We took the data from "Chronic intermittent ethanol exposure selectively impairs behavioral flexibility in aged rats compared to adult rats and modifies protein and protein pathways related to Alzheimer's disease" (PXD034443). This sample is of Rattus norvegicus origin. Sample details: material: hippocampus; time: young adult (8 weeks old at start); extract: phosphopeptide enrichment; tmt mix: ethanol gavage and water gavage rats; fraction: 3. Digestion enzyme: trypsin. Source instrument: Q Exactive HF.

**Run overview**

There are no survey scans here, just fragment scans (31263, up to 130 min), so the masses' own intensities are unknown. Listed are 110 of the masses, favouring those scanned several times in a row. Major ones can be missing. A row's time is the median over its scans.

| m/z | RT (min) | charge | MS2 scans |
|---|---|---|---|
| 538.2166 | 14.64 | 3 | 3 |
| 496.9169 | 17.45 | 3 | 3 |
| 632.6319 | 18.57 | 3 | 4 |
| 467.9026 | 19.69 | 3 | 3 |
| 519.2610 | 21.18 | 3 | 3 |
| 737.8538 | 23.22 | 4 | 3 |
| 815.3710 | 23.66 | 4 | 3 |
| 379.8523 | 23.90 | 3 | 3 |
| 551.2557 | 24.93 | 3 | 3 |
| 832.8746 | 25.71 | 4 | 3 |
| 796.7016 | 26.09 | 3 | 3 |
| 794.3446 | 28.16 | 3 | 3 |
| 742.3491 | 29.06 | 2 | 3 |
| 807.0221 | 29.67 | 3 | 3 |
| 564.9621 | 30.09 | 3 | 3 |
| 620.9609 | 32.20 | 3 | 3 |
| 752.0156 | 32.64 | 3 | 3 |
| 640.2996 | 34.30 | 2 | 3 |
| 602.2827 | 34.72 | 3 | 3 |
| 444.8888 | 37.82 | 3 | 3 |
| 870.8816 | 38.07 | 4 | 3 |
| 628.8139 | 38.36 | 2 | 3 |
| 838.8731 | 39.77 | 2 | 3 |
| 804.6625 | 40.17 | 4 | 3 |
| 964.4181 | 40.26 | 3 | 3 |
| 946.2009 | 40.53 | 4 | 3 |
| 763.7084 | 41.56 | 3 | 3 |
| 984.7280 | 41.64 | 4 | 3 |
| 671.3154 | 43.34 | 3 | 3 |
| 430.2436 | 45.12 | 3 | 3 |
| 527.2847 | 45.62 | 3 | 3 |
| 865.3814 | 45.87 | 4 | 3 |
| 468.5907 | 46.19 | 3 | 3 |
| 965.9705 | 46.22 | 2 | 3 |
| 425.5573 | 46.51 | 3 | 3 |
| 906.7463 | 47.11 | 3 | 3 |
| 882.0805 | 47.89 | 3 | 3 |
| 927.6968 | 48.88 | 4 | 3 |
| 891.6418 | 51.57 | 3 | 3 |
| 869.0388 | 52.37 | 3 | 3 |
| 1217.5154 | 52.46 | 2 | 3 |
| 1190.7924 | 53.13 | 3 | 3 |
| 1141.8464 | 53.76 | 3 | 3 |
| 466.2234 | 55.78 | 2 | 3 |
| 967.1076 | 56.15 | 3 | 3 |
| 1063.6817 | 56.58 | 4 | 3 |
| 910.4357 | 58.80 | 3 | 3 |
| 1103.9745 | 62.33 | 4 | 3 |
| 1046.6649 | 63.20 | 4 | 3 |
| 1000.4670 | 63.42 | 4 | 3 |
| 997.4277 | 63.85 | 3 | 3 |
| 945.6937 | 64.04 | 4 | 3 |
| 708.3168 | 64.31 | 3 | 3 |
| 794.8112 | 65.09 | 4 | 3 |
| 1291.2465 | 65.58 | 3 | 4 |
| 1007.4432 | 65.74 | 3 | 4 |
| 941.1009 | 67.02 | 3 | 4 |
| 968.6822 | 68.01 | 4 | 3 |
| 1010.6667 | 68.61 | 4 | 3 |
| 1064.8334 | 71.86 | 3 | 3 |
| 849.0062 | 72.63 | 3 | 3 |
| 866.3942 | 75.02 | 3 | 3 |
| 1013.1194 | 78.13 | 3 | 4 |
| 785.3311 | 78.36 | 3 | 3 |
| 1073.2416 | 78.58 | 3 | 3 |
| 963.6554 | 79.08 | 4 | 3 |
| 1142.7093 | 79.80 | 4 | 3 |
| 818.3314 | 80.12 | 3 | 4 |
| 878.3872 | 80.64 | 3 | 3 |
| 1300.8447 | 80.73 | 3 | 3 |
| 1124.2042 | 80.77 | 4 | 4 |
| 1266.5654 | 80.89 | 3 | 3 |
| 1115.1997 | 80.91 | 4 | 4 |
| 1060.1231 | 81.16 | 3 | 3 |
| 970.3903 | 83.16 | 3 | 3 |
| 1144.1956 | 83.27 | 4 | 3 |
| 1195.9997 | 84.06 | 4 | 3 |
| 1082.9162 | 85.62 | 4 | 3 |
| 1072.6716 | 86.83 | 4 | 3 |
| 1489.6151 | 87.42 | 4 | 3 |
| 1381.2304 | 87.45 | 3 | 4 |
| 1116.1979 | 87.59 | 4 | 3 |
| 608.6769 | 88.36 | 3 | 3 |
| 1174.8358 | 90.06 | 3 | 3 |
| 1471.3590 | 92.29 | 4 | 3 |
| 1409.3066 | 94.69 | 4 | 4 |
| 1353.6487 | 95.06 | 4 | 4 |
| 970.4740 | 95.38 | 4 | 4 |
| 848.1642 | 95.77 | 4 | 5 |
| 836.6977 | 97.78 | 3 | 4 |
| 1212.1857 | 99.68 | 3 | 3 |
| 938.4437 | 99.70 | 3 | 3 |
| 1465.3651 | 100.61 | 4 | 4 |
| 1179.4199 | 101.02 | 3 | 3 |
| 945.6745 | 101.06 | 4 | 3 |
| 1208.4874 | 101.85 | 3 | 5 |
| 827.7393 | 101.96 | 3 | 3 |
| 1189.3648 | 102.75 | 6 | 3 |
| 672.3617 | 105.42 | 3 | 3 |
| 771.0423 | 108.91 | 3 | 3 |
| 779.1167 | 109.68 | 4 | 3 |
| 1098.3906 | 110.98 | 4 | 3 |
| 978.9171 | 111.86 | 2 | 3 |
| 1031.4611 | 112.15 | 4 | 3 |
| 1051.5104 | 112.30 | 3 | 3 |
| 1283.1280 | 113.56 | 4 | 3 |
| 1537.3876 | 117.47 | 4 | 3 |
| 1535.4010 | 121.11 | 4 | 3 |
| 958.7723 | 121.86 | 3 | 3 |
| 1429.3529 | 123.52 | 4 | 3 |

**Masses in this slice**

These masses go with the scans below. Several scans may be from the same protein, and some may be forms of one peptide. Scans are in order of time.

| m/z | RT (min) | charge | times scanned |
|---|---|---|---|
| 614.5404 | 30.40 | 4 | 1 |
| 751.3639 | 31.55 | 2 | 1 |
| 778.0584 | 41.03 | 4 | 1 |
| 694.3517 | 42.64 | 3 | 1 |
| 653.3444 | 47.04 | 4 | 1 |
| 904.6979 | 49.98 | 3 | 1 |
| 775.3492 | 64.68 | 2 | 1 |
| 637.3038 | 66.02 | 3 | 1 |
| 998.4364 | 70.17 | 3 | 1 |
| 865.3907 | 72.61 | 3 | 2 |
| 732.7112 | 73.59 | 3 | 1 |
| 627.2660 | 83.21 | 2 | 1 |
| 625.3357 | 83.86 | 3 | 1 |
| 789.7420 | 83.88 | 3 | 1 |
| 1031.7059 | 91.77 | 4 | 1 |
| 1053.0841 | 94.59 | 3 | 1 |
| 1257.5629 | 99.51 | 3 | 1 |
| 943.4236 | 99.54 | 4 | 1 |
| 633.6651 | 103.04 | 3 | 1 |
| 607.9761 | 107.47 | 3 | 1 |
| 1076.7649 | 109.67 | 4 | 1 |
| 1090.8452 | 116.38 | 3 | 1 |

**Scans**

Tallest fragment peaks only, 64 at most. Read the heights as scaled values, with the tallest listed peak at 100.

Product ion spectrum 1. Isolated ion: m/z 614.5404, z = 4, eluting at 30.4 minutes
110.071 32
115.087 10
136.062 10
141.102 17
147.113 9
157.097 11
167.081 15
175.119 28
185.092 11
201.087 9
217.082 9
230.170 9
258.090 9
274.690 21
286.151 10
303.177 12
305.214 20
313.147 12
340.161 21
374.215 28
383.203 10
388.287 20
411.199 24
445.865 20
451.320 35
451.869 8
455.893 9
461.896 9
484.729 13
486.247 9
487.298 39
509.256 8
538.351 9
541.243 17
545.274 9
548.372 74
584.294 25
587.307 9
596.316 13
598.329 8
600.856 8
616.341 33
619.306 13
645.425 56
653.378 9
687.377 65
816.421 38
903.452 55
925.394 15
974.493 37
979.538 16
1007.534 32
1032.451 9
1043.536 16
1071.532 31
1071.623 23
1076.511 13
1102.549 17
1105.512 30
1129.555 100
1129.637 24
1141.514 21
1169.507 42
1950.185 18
Peak assignments:
y1 +R: 175.12
y2 +Q: 303.18
y3 +A: 374.22
y4 +L: 487.30
y5 +E: 616.34
y6 +A: 687.38
y7 +E: 816.42
y8 +S: 903.45
y9 +A: 974.49
y10 +Q: 1102.55
b5: 1032.45
b6 +H: 1169.51
b8³⁺ +PS: 451.87
y2-NH3: 286.15
y5-H2O: 598.33
b6-H3PO4: 1071.53
b6-CH4SO: 1105.51
a6: 1141.51
Imm-H: 110.07
cleaved tag: 305.21
Putative peptide: [TMTpro]-RM[Oxidation]S[Phospho]QEHPSQASEAELAQR (confidence 0.90); else [TMTpro]-RM[Oxidation]SQEHPS[Phospho]QASEAELAQR (confidence 0.05)
The site of the modification is ambiguous.
Protein: Lysosomal-trafficking regulator (Lyst, A0A8I6B436)

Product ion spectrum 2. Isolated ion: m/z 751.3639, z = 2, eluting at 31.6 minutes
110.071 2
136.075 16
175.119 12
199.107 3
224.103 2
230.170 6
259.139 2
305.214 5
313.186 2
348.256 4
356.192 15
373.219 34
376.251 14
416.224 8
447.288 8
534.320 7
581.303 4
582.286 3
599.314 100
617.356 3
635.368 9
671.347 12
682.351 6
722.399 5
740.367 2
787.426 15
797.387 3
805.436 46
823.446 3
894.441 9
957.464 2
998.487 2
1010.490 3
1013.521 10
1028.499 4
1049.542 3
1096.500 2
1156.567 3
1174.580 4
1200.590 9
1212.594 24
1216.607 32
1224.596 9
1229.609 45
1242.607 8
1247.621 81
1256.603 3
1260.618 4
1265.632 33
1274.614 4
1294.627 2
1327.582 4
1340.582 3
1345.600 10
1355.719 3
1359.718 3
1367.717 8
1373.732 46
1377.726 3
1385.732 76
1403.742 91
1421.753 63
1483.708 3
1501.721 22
Peak assignments:
y1 +R: 175.12
y3 +PT: 373.22
y5 +PE: 599.31
b1 +[TMTpro]-A: 376.25
b2 +A: 447.29
b3 +S: 534.32
b4 +T: 635.37
b5 +S: 722.40
y2-NH3: 259.14
y3-NH3: 356.19
y5-H2O: 581.30
y5-NH3: 582.29
y6-H3PO4: 682.35
y9-H3PO4: 957.46
y10-H3PO4: 1028.50
b4-H2O: 617.36
b6-H3PO4: 805.44
a1: 348.26
p: 1501.72
cleaved tag: 305.21
Putative peptide: [TMTpro]-AASTST[Phospho]PEPTR (confidence 0.99)
Protein: ENAH, actin regulator (Enah, A0A8I6GMP8)

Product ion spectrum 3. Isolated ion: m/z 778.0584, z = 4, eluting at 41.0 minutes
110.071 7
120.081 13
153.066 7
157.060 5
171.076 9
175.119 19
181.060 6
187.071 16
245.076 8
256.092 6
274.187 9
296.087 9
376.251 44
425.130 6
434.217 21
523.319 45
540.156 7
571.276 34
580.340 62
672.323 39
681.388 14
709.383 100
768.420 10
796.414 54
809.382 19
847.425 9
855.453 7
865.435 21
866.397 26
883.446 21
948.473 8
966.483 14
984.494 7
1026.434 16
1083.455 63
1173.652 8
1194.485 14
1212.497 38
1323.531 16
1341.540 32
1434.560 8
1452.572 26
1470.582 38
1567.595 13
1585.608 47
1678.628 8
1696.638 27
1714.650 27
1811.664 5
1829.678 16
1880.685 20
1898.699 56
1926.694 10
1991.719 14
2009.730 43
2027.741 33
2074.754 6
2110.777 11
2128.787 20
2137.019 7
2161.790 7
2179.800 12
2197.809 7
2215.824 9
Peak assignments:
y1 +R: 175.12
y2 +V: 274.19
y3 +C[Carbamidomethyl]: 434.22
y4 +H: 571.28
y5 +T: 672.32
y6 +H: 809.38
y7 +G: 866.40
y8 +C[Carbamidomethyl]: 1026.43
y9 +G: 1083.46
y10 +E: 1212.50
y11 +E: 1341.54
y12 +E: 1470.58
y13 +D: 1585.61
y14 +E: 1714.65
y15 +D: 1829.68
b1 +[TMTpro]-A: 376.25
b2 +F: 523.32
b3 +G: 580.34
b4 +E: 709.38
b5 +S: 796.41
b6 +S: 883.45
b7 +T: 984.49
y10-H2O: 1194.49
y11-H2O: 1323.53
y12-H2O: 1452.57
y13-H2O: 1567.60
y14-H2O: 1696.64
y15-H2O: 1811.66
y16-H3PO4: 1898.70
y17-H3PO4: 2027.74
y18-H3PO4: 2128.79
y19-H3PO4: 2215.82
b6-H2O: 865.44
b7-H2O: 966.48
a4: 681.39
a5: 768.42
a6: 855.45
int GE: 187.07
int DE: 245.08
Imm-H: 110.07
Imm-F: 120.08
Putative peptide: [TMTpro]-AFGESSTES[Phospho]DEDEEEGC[Carbamidomethyl]GHTHC[Carbamidomethyl]VR (confidence 0.98)
Protein: E3 ubiquitin-protein ligase PPP1R11 (Ppp1r11, Q6MFY6)

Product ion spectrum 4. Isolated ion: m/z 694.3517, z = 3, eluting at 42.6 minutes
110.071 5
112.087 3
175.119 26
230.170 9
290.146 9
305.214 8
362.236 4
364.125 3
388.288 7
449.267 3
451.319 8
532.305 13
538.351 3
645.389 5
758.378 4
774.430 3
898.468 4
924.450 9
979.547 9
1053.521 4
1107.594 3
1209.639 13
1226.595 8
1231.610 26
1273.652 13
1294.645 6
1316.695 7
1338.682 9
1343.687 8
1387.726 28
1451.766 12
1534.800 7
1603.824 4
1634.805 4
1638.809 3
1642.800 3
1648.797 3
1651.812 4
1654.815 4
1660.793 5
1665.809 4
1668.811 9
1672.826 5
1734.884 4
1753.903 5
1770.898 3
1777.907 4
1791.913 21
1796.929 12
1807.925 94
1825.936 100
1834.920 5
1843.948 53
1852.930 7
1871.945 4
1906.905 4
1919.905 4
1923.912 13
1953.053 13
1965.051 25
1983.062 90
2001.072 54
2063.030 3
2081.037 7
Peak assignments:
y1 +R: 175.12
y2 +D: 290.15
y5 +QK[TMTpro]E: 979.55
y7 +TE: 1209.64
y8 +E: 1338.68
y9 +I: 1451.77
b1 +[TMTpro]-G: 362.24
b2 +S: 449.27
b10: 1791.91
y10-H3PO4: 1534.80
b3-H3PO4: 532.31
b4-H3PO4: 645.39
b5-H3PO4: 774.43
p: 2081.04
Imm-R-NH3: 112.09
cleaved tag: 305.21
Putative peptide: [TMTpro]-GST[Phospho]IETEQK[TMTpro]EDR (confidence 0.98)
Protein: ENAH, actin regulator (Enah, A0A8I6GMP8)

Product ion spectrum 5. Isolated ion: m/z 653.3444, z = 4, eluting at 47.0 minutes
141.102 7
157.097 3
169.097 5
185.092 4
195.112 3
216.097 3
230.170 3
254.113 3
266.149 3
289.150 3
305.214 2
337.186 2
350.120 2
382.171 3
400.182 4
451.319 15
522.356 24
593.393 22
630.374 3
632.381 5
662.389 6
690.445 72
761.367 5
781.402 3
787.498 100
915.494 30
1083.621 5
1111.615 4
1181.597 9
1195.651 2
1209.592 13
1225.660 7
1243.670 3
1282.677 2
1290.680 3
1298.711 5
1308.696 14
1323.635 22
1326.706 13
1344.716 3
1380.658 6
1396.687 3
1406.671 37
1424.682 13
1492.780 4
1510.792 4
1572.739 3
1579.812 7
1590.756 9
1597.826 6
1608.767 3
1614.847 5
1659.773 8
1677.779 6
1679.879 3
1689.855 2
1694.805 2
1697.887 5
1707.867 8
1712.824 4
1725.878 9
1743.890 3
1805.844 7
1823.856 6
Peak assignments:
y1 +K[TMTpro]: 451.32
y2 +A: 522.36
y3 +A: 593.39
y4 +P: 690.45
y5 +P: 787.50
b3 +[TMTpro]-NSR: 662.39
b8: 1209.59
b9 +N: 1323.64
b10 +T: 1424.68
b11²⁺ +P: 761.37
b12 +S: 1608.77
b14 +SQ: 1823.86
b6-H3PO4: 915.49
b8-H3PO4: 1111.62
b9-H3PO4: 1225.66
b10-H3PO4: 1326.71
b10-H2O: 1406.67
b12-H3PO4: 1510.79
b12-H2O: 1590.76
b13-H3PO4: 1597.83
b13-H2O: 1677.78
b14-H3PO4: 1725.88
b14-H2O: 1805.84
a8: 1181.60
a10: 1396.69
int PA-CO: 141.10
int PS-CO: 157.10
int PA: 169.10
int PS: 185.09
int PP: 195.11
int NT: 216.10
int PPA: 266.15
int PPAA: 337.19
int NTPS: 400.18
cleaved tag: 305.21
Putative peptide: [TMTpro]-NSRPSS[Phospho]PVNTPSSQPPAAK[TMTpro] (confidence 0.80); else [TMTpro]-NSRPS[Phospho]SPVNTPSSQPPAAK[TMTpro] (confidence 0.15)
The site of the modification is ambiguous.
Protein: ENAH, actin regulator (Enah, A0A8I6GMP8)

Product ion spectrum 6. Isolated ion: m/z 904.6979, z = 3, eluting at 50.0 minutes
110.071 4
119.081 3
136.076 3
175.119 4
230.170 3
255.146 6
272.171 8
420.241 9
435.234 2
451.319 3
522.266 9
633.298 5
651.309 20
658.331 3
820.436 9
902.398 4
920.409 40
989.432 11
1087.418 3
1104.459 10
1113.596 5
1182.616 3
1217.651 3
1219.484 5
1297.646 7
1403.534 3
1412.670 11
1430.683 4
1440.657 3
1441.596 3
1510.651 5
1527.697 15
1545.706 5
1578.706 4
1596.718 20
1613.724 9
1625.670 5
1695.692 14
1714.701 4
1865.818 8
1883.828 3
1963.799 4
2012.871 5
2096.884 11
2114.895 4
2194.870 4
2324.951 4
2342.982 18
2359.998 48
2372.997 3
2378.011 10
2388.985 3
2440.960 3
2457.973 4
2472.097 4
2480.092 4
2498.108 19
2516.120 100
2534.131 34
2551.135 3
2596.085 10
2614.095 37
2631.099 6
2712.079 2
Peak assignments:
y1 +R: 175.12
y2 +P: 272.17
y3 +Y: 435.23
y4 +S: 522.27
y5 +E: 651.31
y8 +PGD: 920.41
y9 +S[Phospho]: 1087.42
b1 +[TMTpro]-D: 420.24
b5: 820.44
b7 +HR: 1113.60
b10 +S[Phospho]DD: 1510.65
b11 +D: 1625.67
y2-NH3: 255.15
y5-H2O: 633.30
y8-H2O: 902.40
y9-H3PO4: 989.43
y10-H3PO4: 1104.46
y11-H3PO4: 1219.48
y19-H3PO4: 2194.87
b8-H3PO4: 1182.62
b9-H3PO4: 1297.65
b10-H3PO4: 1412.67
b11-H3PO4: 1527.70
b15-H3PO4: 1963.80
p: 2712.08
Imm-H: 110.07
Imm-Y: 136.08
Putative peptide: [TMTpro]-DLGTEHRS[Phospho]DDDS[Phospho]PGDESYPR (confidence 0.99)
Protein: Lysosomal-trafficking regulator (Lyst, A0A8I6B436)

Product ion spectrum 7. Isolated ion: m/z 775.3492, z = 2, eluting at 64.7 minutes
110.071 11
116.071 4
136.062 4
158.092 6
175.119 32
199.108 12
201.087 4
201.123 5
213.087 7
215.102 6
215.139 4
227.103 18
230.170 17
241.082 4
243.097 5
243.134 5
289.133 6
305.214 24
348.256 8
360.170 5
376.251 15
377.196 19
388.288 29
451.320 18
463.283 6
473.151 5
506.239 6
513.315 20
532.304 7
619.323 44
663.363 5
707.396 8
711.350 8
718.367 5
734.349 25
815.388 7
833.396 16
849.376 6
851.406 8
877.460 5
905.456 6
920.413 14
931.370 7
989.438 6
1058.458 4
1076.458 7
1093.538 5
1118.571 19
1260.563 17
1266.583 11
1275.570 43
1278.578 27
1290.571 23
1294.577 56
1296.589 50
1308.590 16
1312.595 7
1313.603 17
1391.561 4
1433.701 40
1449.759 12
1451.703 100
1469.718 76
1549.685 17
Peak assignments:
y1 +R: 175.12
y3 +AM: 377.20
y4 +E: 506.24
y5 +I: 619.32
y6 +D: 734.35
y7 +D: 849.38
y8 +A: 920.41
b1 +[TMTpro]-A: 376.25
b2 +S: 463.28
b6: 931.37
y1-NH3: 158.09
y2-NH3: 289.13
y3-NH3: 360.17
y9-H3PO4: 989.44
y10-H3PO4: 1076.46
b3-H3PO4: 532.30
b5-H3PO4: 718.37
b6-H3PO4: 833.40
a1: 348.26
p: 1549.69
cleaved tag: 305.21
Putative peptide: [TMTpro]-ASS[Phospho]ADDIEAMR (confidence 0.99)
Protein: Voltage-gated inwardly rectifying potassium channel KCNH2 (Kcnh2, O08962)

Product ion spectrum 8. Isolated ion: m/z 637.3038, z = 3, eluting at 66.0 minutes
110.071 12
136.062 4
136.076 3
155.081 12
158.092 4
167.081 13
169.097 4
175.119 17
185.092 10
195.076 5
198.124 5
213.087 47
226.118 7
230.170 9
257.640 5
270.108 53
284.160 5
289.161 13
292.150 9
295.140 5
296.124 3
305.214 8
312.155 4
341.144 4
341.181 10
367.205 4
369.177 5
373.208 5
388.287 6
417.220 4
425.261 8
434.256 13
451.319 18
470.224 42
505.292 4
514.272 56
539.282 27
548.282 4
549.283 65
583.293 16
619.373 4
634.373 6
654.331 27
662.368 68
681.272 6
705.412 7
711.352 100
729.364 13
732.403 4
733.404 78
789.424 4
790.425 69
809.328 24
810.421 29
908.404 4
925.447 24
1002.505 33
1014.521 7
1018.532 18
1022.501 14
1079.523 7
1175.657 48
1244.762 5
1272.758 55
Peak assignments:
y1 +R: 175.12
y3 +GG: 289.16
y4 +Q: 417.22
y5 +P: 514.27
y5²⁺: 257.64
y6 +S[Phospho]: 681.27
y8 +GA: 809.33
y9 +V: 908.40
b1 +[TMTpro]-E: 434.26
b2 +D: 549.28
b3 +L: 662.37
b4 +A: 733.40
b5 +G: 790.43
b7 +PD: 1002.51
y1-NH3: 158.09
y6-H3PO4: 583.29
y6-H3PO4²⁺: 292.15
y7-H3PO4: 654.33
y8-H3PO4: 711.35
y9-H3PO4: 810.42
y10-H3PO4: 925.45
y11-H3PO4: 1022.50
y12-H3PO4: 1079.52
a3: 634.37
a4: 705.41
int GP: 155.08
int PD-CO: 185.09
int PQ-CO: 198.12
int PD: 213.09
int PQ: 226.12
int GPD: 270.11
int PDV: 312.16
int AGPD: 341.14
int GPDV: 369.18
cleaved tag: 305.21
Putative peptide: [TMTpro]-EDLAGPDVGAS[Phospho]PQGGR (confidence 0.99)
Protein: Ral GEF with PH domain and SH3 binding motif 2 (Ralgps2, A0A0G2JTI5)

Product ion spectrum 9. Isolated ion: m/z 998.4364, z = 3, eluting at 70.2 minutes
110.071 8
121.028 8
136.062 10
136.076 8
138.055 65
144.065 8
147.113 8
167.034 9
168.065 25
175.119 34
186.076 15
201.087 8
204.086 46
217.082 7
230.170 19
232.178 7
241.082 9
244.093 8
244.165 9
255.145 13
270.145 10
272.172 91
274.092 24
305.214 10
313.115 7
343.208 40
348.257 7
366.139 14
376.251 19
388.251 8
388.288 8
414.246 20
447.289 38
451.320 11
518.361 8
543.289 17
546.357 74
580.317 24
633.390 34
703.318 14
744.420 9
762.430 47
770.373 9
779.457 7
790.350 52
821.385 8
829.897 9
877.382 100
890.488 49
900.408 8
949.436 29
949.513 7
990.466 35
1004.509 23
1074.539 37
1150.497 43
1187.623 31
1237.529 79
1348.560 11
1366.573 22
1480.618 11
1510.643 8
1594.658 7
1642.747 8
Peak assignments:
y1 +R: 175.12
y2 +P: 272.17
y3 +A: 343.21
y4 +A: 414.25
y5 +E: 543.29
y6 +C[Carbamidomethyl]: 703.32
y7 +S: 790.35
y8 +S: 877.38
y9 +L: 990.47
y10 +C[Carbamidomethyl]: 1150.50
y11 +S: 1237.53
y12 +E: 1366.57
y13 +N: 1480.62
y14 +N: 1594.66
b1 +[TMTpro]-A: 376.25
b2 +A: 447.29
b3 +V: 546.36
b4 +S: 633.39
b5 +E: 762.43
b6 +Q: 890.49
y2-NH3: 255.15
y12-H2O: 1348.56
b5-H2O: 744.42
b8-H3PO4: 1074.54
b9-H3PO4: 1187.62
a1: 348.26
a3: 518.36
int EA: 201.09
int SE: 217.08
int QD: 244.09
cleaved tag: 305.21
Putative peptide: [TMTpro]-AAVSEQDS[Phospho]LNNNESC[Carbamidomethyl]LSSC[Carbamidomethyl]EAAPR (confidence 0.99)
Protein: Consortin, connexin sorting protein (Cnst, A0A8I5ZKG8)

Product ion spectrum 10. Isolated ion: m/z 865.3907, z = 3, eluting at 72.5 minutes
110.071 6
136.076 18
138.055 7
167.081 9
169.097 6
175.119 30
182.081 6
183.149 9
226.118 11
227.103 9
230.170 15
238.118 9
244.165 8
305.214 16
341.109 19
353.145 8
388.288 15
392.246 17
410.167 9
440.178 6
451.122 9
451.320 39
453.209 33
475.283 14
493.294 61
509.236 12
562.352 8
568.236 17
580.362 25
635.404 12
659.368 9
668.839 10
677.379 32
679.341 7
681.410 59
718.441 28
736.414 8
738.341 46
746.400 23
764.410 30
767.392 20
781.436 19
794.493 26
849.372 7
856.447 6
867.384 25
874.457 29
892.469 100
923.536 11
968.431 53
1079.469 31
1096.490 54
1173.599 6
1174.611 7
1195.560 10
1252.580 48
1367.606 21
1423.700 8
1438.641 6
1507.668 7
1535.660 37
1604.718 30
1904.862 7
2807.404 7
Peak assignments:
y1 +R: 175.12
y3 +YD: 453.21
y4 +D: 568.24
y6 +GL: 738.34
y7 +E: 867.38
y8 +T: 968.43
y9 +Q: 1096.49
y10 +V: 1195.56
y11 +G: 1252.58
y12 +N[Deamidated]: 1367.61
y13 +A: 1438.64
b1 +[TMTpro]-S: 392.25
b2 +T: 493.29
b4 +PS: 677.38
b5 +S: 764.41
b6 +Q: 892.47
y7-H2O: 849.37
y9-NH3: 1079.47
y14-H3PO4: 1507.67
y15-H3PO4: 1604.72
b2-H2O: 475.28
b4-H2O: 659.37
b5-H2O: 746.40
b6-H2O: 874.46
a3: 562.35
a5: 736.41
int QP: 226.12
int PS[Phospho]AN[Deamidated]: 451.12
Imm-Y: 136.08
cleaved tag: 305.21
Putative peptide: [TMTpro]-STPSSQPS[Phospho]AN[Deamidated]GVQTEGLDYDR (confidence 0.90)
Protein: ENAH, actin regulator (Enah, A0A8I6GMP8)

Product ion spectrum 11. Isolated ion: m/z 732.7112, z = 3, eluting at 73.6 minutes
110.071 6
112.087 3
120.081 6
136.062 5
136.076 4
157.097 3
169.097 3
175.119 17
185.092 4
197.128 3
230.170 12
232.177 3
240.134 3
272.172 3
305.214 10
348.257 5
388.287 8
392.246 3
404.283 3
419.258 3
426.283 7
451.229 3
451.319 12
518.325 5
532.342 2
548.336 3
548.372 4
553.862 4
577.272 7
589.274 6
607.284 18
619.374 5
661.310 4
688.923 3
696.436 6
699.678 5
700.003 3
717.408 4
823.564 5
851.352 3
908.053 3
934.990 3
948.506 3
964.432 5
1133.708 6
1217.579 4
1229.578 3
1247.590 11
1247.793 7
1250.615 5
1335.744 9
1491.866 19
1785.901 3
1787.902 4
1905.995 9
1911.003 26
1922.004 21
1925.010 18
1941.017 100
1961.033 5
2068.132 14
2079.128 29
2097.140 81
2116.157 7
Peak assignments:
y1 +R: 175.12
y3 +FE: 451.23
b1 +[TMTpro]-N: 419.26
b2²⁺ +K[TMTpro]: 426.28
b4²⁺ +PS: 518.33
b6 +VL: 1247.79
b7²⁺ +E: 688.92
b8 +D: 1491.87
y5-H3PO4: 607.28
y7-H3PO4: 851.35
y8-H3PO4: 964.43
y11-H3PO4: 1247.59
a2: 823.56
Imm-R-NH3: 112.09
Imm-F: 120.08
cleaved tag: 305.21
Putative peptide: [TMTpro]-NK[TMTpro]PSVLEDSS[Phospho]FER (confidence 0.65); else [TMTpro]-NK[TMTpro]PSVLEDS[Phospho]SFER (confidence 0.35)
The site of the modification is ambiguous.
Protein: Lysosomal-trafficking regulator (Lyst, A0A8I6B436)

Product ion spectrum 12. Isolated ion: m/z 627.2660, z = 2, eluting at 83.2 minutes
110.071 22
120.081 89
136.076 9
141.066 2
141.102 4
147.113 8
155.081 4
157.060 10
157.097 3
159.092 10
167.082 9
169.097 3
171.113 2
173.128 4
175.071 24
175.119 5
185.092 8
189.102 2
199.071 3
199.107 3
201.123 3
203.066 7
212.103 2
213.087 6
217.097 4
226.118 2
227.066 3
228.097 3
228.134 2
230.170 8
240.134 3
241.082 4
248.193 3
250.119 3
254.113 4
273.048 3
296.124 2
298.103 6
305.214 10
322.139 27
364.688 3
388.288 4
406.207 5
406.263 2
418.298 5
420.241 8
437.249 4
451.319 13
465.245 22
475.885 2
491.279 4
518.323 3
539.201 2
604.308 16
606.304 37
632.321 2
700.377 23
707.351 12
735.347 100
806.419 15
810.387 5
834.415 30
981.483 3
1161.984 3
Peak assignments:
y2 +S[Phospho]S: 273.05
b1 +[TMTpro]-D: 420.24
b2 +A: 491.28
b3 +D: 606.30
b4 +E: 735.35
b5 +V: 834.42
b6 +F: 981.48
y2-H3PO4: 175.07
y3-H3PO4: 322.14
a4: 707.35
a5: 806.42
Imm-F: 120.08
cleaved tag: 305.21
Putative peptide: [TMTpro]-DADEVFS[Phospho]S (confidence 0.90); else [TMTpro]-DADEVFSS[Phospho] (confidence 0.05)
The site of the modification is ambiguous.
Protein: Nitric oxide synthase 1 (Nos1, P29476)

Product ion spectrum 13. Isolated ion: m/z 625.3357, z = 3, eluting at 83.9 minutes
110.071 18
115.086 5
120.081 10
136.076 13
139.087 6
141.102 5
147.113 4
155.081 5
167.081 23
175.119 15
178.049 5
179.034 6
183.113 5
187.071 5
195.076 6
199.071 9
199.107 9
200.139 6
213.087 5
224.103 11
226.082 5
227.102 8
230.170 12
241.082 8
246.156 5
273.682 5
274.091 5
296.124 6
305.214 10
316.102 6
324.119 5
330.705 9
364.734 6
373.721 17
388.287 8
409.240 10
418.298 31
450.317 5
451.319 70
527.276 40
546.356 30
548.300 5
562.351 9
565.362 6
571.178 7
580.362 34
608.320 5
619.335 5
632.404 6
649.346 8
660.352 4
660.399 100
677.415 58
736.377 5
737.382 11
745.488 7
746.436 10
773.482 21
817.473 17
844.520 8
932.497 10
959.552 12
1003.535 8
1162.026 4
Peak assignments:
y1 +K[TMTpro]: 451.32
y2 +E: 580.36
y3 +P: 677.42
b1 +[TMTpro]-L: 418.30
b2 +Q: 546.36
b3 +N: 660.40
b4 +I: 773.48
b5 +A: 844.52
b6 +D: 959.55
y2-H2O: 562.35
y4-H3PO4: 746.44
y4-H3PO4²⁺: 373.72
y5-H3PO4: 817.47
y5-H3PO4²⁺: 409.24
y6-H3PO4: 932.50
y7-H3PO4: 1003.54
a3: 632.40
a4: 745.49
p-H2O³⁺: 619.34
int AD: 187.07
int PE-CO: 199.11
int PE: 227.10
cleaved tag: 305.21
Putative peptide: [TMTpro]-LQNIADAS[Phospho]PEK[TMTpro] (confidence 0.99)
Protein: Lysosomal-trafficking regulator (Lyst, A0A8I6B436)

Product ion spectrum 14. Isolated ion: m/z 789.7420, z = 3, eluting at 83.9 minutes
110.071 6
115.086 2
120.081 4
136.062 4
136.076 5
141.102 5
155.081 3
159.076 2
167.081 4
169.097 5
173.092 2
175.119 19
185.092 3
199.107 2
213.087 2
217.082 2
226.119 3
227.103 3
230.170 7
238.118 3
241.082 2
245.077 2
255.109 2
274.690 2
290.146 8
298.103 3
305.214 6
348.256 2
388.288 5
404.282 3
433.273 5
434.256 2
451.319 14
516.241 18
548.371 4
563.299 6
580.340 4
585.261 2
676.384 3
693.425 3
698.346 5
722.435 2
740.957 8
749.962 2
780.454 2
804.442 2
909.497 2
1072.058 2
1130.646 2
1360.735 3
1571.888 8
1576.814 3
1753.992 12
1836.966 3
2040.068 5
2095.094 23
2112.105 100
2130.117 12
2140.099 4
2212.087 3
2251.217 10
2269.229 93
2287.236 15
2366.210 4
Peak assignments:
y1 +R: 175.12
y2 +D: 290.15
y4 +PE: 516.24
b1 +[TMTpro]-Q: 433.27
b2 +F: 580.34
b3 +L: 693.43
b4 +S: 780.45
b5 +E: 909.50
b8 +TEK[TMTpro]: 1571.89
y5-H3PO4: 585.26
y6-H3PO4: 698.35
y7-H3PO4: 1130.65
y9-H3PO4: 1360.74
y11-H3PO4: 1576.81
y13-H3PO4: 1836.97
b10-H3PO4: 1753.99
Imm-F: 120.08
cleaved tag: 305.21
Putative peptide: [TMTpro]-QFLSETEK[TMTpro]LS[Phospho]PEDR (confidence 0.99)
Protein: Ubiquitin carboxyl-terminal hydrolase isozyme L1 (Uchl1, Q00981)

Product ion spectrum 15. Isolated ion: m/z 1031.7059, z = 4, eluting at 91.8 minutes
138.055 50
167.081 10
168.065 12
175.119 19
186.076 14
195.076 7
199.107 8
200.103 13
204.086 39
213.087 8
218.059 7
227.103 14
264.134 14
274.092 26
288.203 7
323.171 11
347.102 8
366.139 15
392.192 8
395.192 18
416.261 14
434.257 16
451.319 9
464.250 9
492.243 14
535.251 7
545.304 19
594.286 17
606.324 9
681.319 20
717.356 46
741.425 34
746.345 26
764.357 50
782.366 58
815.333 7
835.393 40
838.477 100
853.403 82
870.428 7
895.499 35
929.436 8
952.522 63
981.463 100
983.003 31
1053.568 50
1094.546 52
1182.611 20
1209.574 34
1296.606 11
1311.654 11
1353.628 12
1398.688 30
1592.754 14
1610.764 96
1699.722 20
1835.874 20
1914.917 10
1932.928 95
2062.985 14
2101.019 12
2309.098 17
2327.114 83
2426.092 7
Peak assignments:
y1 +R: 175.12
y2 +L: 288.20
y3 +Q: 416.26
y4 +E: 545.30
y6 +PV: 741.43
y7 +P: 838.48
y8 +G: 895.50
y9 +G: 952.52
y10 +T: 1053.57
y11 +E: 1182.61
y12 +E: 1311.65
y13 +S: 1398.69
y15 +PD: 1610.76
y17 +PQ: 1835.87
y18 +P: 1932.93
b1 +[TMTpro]-E: 434.26
b2 +C[Carbamidomethyl]: 594.29
b3 +S: 681.32
b4 +T: 782.37
b5 +A: 853.40
b6 +Q: 981.46
b7 +L: 1094.55
b8 +D: 1209.57
b9 +S: 1296.61
b10 +G: 1353.63
b13 +C[Carbamidomethyl]GE: 1699.72
y15-H2O: 1592.75
y18-H2O: 1914.92
y20-H3PO4: 2101.02
y22-H3PO4: 2327.11
b4-H2O: 764.36
b5-H2O: 835.39
int EP-CO: 199.11
int AQ: 200.10
int PD: 213.09
int GC[Carbamidomethyl]: 218.06
int EP: 227.10
int PPQ: 323.17
int C[Carbamidomethyl]GE: 347.10
int PPQPD: 535.25
Putative peptide: [TMTpro]-EC[Carbamidomethyl]STAQLDSGC[Carbamidomethyl]GEPEVS[Phospho]PPQPDSEETGGPPVEQLR (confidence 0.99)
Protein: Solute carrier family 4 member 1 adaptor protein (Slc4a1ap, A0A8I6A1K0)

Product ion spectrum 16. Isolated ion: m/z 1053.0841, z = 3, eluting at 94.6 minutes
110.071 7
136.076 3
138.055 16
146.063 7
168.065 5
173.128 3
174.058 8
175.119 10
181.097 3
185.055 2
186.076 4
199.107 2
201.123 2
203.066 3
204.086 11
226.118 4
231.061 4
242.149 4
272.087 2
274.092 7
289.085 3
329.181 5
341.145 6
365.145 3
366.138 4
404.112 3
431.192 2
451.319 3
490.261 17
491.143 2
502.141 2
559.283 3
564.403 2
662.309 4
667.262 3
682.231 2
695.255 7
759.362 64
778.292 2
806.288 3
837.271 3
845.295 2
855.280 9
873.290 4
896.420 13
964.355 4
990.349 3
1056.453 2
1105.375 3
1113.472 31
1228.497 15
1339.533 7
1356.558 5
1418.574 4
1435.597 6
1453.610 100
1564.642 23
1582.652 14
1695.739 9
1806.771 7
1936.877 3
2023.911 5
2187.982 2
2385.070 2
Peak assignments:
y1 +R: 175.12
y4 +SVE: 490.26
y6 +GD: 662.31
y7 +P: 759.36
y8 +H: 896.42
y9 +C[Carbamidomethyl]: 1056.45
y10 +G: 1113.47
y11 +D: 1228.50
y12 +Q: 1356.56
y13 +P: 1453.61
y14 +E: 1582.65
y15 +I: 1695.74
y17 +LQ: 1936.88
y18 +S: 2023.91
y21 +PTY: 2385.07
b1 +[Acetyl]-M: 174.06
b2 +D: 289.09
b3 +D: 404.11
b4 +S: 491.14
y12-NH3: 1339.53
y13-H2O: 1435.60
y14-H2O: 1564.64
y16-NH3: 1806.77
b8-H3PO4: 873.29
a1: 146.06
int SL-CO: 173.13
int PT-H2O: 181.10
int DS-H2O: 185.06
int PT: 199.11
int SL: 201.12
int DS: 203.07
int PQ: 226.12
int DD: 231.06
int LQ: 242.15
int SLQ: 329.18
int PQD: 341.15
int PQDGC[Carbamidomethyl]H: 695.26
Imm-H: 110.07
Imm-Y: 136.08
Putative peptide: [Acetyl]-MDDSDS[Phospho]PTYSLQIEPQDGC[Carbamidomethyl]HPGDSVER (confidence 0.95)
Protein: Consortin, connexin sorting protein (Cnst, A0A8I5ZKG8)

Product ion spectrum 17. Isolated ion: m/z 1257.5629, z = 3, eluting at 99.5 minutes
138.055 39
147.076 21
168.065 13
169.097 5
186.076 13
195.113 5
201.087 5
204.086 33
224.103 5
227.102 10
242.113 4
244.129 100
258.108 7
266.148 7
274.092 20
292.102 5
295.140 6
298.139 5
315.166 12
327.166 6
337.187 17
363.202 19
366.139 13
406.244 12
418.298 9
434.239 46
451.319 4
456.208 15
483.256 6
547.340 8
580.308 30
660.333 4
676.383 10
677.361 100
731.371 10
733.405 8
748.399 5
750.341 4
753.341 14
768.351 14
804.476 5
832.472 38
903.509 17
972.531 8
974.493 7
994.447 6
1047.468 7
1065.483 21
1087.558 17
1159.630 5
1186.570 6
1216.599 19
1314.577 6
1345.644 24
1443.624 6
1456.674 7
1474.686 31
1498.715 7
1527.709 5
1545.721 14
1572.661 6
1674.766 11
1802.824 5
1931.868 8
Peak assignments:
y1 +Q: 147.08
y2 +P: 244.13
y3 +A: 315.17
y5 +PA: 483.26
y6 +P: 580.31
y7 +P: 677.36
y8 +A: 748.40
y10 +PE: 974.49
b1 +[TMTpro]-L: 418.30
b2 +E: 547.34
b3 +E: 676.38
b4 +G: 733.41
b5 +V: 832.47
b6 +A: 903.51
b9 +S[Phospho]DE: 1314.58
b10 +E: 1443.62
b11 +E: 1572.66
y2-NH3: 227.10
y3-NH3: 298.14
y7-NH3: 660.33
y8-NH3: 731.37
b7-H3PO4: 972.53
b8-H3PO4: 1087.56
b9-H3PO4: 1216.60
b10-H3PO4: 1345.64
b11-H3PO4: 1474.69
b12-H3PO4: 1545.72
b13-H3PO4: 1674.77
b15-H3PO4: 1802.82
b16-H3PO4: 1931.87
a5: 804.48
int AP: 169.10
int PP: 195.11
int EA: 201.09
int PGS-H2O: 224.10
int PGS: 242.11
int QE: 258.11
int APP: 266.15
int PTQ: 327.17
int PPAA: 337.19
int APPP: 363.20
int PPPAA: 434.24
int PTQE: 456.21
Putative peptide: [TMTpro]-LEEGVAS[Phospho]DEEEAEGAEPGSAPTQEPEAPPPAAPQ (confidence 0.99)
Protein: Myosin heavy chain 14 (Myh14, A0A8I6A9A3)

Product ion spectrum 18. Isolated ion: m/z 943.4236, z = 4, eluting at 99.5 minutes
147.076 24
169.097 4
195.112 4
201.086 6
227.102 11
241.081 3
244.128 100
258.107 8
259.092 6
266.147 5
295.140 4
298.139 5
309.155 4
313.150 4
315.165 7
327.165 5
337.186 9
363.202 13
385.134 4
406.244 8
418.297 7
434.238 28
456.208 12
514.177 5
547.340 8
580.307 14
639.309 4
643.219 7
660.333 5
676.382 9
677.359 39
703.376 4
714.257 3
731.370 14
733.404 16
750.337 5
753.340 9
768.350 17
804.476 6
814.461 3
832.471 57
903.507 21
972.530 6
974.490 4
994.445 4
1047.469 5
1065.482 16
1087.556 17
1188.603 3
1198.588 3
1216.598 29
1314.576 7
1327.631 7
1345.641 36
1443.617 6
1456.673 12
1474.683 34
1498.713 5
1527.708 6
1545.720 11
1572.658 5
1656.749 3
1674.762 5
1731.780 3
Same neutral mass as scan 17, in a different charge state and at about the same time. Shared peaks include scan 17's b10, b11, y1, y2, y3, y6, y7 and y10.
Peak assignments:
y1 +Q: 147.08
y2 +P: 244.13
y3 +A: 315.17
y6 +PPA: 580.31
y7 +P: 677.36
y10 +PEA: 974.49
b1 +[TMTpro]-L: 418.30
b2 +E: 547.34
b3 +E: 676.38
b4 +G: 733.40
b5 +V: 832.47
b6 +A: 903.51
b9 +S[Phospho]DE: 1314.58
b10 +E: 1443.62
b11 +E: 1572.66
y2-NH3: 227.10
y3-NH3: 298.14
y7-NH3: 660.33
y8-NH3: 731.37
b5-H2O: 814.46
b7-H3PO4: 972.53
b8-H3PO4: 1087.56
b9-H3PO4: 1216.60
b10-H3PO4: 1345.64
b11-H3PO4: 1474.68
b12-H3PO4: 1545.72
b13-H3PO4: 1674.76
b14-H3PO4: 1731.78
a5: 804.48
int AP: 169.10
int PP: 195.11
int EA: 201.09
int EE-H2O: 241.08
int QE: 258.11
int EE: 259.09
int APP: 266.15
int PTQ-H2O: 309.16
int PGSA: 313.15
int PTQ: 327.17
int PPAA: 337.19
int APPP: 363.20
int PPPAA: 434.24
int PTQE: 456.21
Putative peptide: [TMTpro]-LEEGVAS[Phospho]DEEEAEGAEPGSAPTQEPEAPPPAAPQ (confidence 0.99)
Protein: Myosin heavy chain 14 (Myh14, A0A8I6A9A3)

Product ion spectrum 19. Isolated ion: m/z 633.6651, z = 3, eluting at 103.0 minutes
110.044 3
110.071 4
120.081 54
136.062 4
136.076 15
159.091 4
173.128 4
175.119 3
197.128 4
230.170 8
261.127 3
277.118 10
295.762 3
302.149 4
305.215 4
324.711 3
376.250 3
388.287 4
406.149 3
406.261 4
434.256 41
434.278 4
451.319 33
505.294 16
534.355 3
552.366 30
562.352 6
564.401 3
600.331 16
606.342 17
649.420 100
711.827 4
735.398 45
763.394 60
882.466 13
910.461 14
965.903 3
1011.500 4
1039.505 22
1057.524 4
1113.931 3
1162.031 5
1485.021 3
Peak assignments: none made
Putative peptide: unknown

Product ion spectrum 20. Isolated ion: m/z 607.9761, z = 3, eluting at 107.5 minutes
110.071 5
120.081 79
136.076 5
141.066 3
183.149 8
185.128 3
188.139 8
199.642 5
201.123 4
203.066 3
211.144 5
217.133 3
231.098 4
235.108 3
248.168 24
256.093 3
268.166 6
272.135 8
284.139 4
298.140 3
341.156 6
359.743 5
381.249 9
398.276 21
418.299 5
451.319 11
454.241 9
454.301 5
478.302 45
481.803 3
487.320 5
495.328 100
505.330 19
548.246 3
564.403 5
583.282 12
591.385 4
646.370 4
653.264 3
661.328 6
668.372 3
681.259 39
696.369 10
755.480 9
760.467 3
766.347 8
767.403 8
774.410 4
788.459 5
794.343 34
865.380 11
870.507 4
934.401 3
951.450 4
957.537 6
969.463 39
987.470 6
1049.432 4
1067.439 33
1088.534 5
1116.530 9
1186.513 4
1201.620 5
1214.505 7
Peak assignments:
y1 +K[TMTpro]: 451.32
y5: 870.51
y6 +S: 957.54
b4: 794.34
b5 +A: 865.38
b4-H3PO4: 696.37
b5-H3PO4: 767.40
b6-H2O: 934.40
Imm-H: 110.07
Imm-F: 120.08
Putative peptide: [TMTpro]-NHAS[Phospho]ASSAFNK[TMTpro] (confidence 0.90)
Protein: DNA 5'-3' helicase (Brip1, A0A0G2K475)

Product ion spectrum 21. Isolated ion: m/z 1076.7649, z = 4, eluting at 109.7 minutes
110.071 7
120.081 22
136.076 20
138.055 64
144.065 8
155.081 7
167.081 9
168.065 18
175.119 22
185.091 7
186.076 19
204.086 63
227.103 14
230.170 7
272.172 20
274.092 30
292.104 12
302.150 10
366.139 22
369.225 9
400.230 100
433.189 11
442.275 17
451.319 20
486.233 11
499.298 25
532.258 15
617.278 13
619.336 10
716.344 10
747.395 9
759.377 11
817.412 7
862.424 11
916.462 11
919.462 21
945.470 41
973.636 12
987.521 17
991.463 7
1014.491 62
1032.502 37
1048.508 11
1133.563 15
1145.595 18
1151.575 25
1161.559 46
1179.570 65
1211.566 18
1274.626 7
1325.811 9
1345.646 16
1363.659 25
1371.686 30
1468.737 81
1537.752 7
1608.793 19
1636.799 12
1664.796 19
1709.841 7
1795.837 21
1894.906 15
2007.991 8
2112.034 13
Peak assignments:
y1 +R: 175.12
y3 +PQ: 400.23
y4 +V: 499.30
y9: 987.52
y11 +GT: 1145.60
y12 +E: 1274.63
y13 +P: 1371.69
y14 +P: 1468.74
b1 +[TMTpro]-H: 442.28
b6: 817.41
b7 +Q: 945.47
b8 +S: 1032.50
b9 +F: 1179.57
b11 +PS: 1363.66
b14 +PGF: 1664.80
b15 +M: 1795.84
b16 +V: 1894.91
b17 +I: 2007.99
y15-H3PO4: 1537.75
y16-H3PO4: 1608.79
y17-H3PO4: 1709.84
y21-H3PO4: 2112.03
b8-H2O: 1014.49
b9-H2O: 1161.56
b11-H2O: 1345.65
a9: 1151.58
a14: 1636.80
int PG: 155.08
int PS-H2O: 167.08
int PS: 185.09
int PE: 227.10
int PGF: 302.15
int PGFM: 433.19
int PSPGF: 486.23
int PGFMV: 532.26
int PSPGFM: 617.28
Imm-H: 110.07
Imm-F: 120.08
Putative peptide: [TMTpro]-HSSSGGQSFPSPGFMVISPSAFTAS[Phospho]PPEGTSSSNIVPQR (confidence 0.98)
Protein: Lysosomal-trafficking regulator (Lyst, A0A8I6B436)

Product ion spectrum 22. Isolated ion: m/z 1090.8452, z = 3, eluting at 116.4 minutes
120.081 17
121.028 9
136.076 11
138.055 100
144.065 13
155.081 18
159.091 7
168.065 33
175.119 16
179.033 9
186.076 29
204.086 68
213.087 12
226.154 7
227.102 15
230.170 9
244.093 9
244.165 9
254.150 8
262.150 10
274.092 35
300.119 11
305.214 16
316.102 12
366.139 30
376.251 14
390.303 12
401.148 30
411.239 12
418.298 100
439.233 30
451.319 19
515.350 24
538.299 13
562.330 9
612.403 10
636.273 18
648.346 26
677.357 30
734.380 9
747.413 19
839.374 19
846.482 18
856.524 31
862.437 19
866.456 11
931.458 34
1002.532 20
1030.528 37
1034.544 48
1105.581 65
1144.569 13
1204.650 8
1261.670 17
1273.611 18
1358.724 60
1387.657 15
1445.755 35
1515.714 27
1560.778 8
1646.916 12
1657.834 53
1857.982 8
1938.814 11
Peak assignments:
y1 +R: 175.12
y2 +S: 262.15
y5 +SWL: 648.35
y6 +V: 747.41
y7 +V: 846.48
y9 +GM: 1034.54
y10 +A: 1105.58
y11 +V: 1204.65
y12 +G: 1261.67
y13 +P: 1358.72
y14 +S: 1445.76
y15 +D: 1560.78
y16 +P: 1657.83
b1 +[TMTpro]-A: 376.25
b2 +W: 562.33
b3 +D: 677.36
b4 +G: 734.38
b5 +Q: 862.44
b6-H3PO4: 931.46
b7-H3PO4: 1030.53
b8-H3PO4: 1144.57
b9-H3PO4: 1273.61
b10-H3PO4: 1387.66
b11-H3PO4: 1515.71
int PG: 155.08
int PD: 213.09
int NE: 244.09
int PGV: 254.15
int PDS: 300.12
Imm-W: 159.09
cleaved tag: 305.21
Putative peptide: [TMTpro]-AWDGQS[Phospho]VNENQPDSPGVAGMVVSWLSR (confidence 0.99)
Protein: LAS1-like, ribosome biogenesis factor (Las1l, A0A096MJM8)

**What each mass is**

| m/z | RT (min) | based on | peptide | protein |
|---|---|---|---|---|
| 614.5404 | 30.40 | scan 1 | [TMTpro]-RM[Oxidation]S[Phospho]QEHPSQASEAELAQR (site uncertain) | Lyst |
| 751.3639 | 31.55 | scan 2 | [TMTpro]-AASTST[Phospho]PEPTR | Enah |
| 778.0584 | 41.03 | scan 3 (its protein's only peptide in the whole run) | [TMTpro]-AFGESSTES[Phospho]DEDEEEGC[Carbamidomethyl]GHTHC[Carbamidomethyl]VR | Ppp1r11 (rests on one peptide) |
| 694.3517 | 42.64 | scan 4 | [TMTpro]-GST[Phospho]IETEQK[TMTpro]EDR | Enah |
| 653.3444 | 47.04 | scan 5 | [TMTpro]-NSRPSS[Phospho]PVNTPSSQPPAAK[TMTpro] (site uncertain) | Enah |
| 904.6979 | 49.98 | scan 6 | [TMTpro]-DLGTEHRS[Phospho]DDDS[Phospho]PGDESYPR | Lyst |
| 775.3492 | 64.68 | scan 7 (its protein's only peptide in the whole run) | [TMTpro]-ASS[Phospho]ADDIEAMR | Kcnh2 (rests on one peptide) |
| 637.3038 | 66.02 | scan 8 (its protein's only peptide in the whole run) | [TMTpro]-EDLAGPDVGAS[Phospho]PQGGR | Ralgps2 (rests on one peptide) |
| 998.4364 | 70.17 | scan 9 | [TMTpro]-AAVSEQDS[Phospho]LNNNESC[Carbamidomethyl]LSSC[Carbamidomethyl]EAAPR | Cnst |
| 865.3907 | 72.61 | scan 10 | [TMTpro]-STPSSQPS[Phospho]AN[Deamidated]GVQTEGLDYDR | Enah |
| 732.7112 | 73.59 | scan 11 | [TMTpro]-NK[TMTpro]PSVLEDSS[Phospho]FER (site uncertain) | Lyst |
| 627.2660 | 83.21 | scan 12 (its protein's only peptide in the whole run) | [TMTpro]-DADEVFS[Phospho]S (site uncertain) | Nos1 (rests on one peptide) |
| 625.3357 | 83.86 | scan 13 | [TMTpro]-LQNIADAS[Phospho]PEK[TMTpro] | Lyst |
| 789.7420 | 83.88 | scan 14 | [TMTpro]-QFLSETEK[TMTpro]LS[Phospho]PEDR | Uchl1 |
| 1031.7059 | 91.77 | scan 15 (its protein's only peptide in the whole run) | [TMTpro]-EC[Carbamidomethyl]STAQLDSGC[Carbamidomethyl]GEPEVS[Phospho]PPQPDSEETGGPPVEQLR | Slc4a1ap (rests on one peptide) |
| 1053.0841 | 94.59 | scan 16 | [Acetyl]-MDDSDS[Phospho]PTYSLQIEPQDGC[Carbamidomethyl]HPGDSVER | Cnst |
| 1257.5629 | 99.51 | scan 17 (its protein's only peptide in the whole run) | [TMTpro]-LEEGVAS[Phospho]DEEEAEGAEPGSAPTQEPEAPPPAAPQ | Myh14 (rests on one peptide) |
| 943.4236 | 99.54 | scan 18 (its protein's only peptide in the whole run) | [TMTpro]-LEEGVAS[Phospho]DEEEAEGAEPGSAPTQEPEAPPPAAPQ | Myh14 (rests on one peptide) |
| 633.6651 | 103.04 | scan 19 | unassigned | - |
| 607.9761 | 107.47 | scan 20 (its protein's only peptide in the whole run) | [TMTpro]-NHAS[Phospho]ASSAFNK[TMTpro] | Brip1 (rests on one peptide) |
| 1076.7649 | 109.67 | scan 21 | [TMTpro]-HSSSGGQSFPSPGFMVISPSAFTAS[Phospho]PPEGTSSSNIVPQR | Lyst |
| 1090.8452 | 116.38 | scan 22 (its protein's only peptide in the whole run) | [TMTpro]-AWDGQS[Phospho]VNENQPDSPGVAGMVVSWLSR | Las1l (rests on one peptide) |

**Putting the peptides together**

- Scans 1, 6, 11, 13 and 21: 5 peptides of Lysosomal-trafficking regulator (Lyst, A0A8I6B436). These scans cover residues 1492-1504, 2048-2086, 2123-2133, 2193-2212 and 2664-2681 of its 3840 residues.
- Scans 2, 4, 5 and 10: 4 peptides of ENAH, actin regulator (Enah, A0A8I6GMP8). These scans cover residues 356-374, 699-710, 721-731 and 753-773 of its 807 residues.
- Scans 9 and 16: 2 peptides of Consortin, connexin sorting protein (Cnst, A0A8I5ZKG8). These scans cover residues 84-110 and 144-167 of its 786 residues.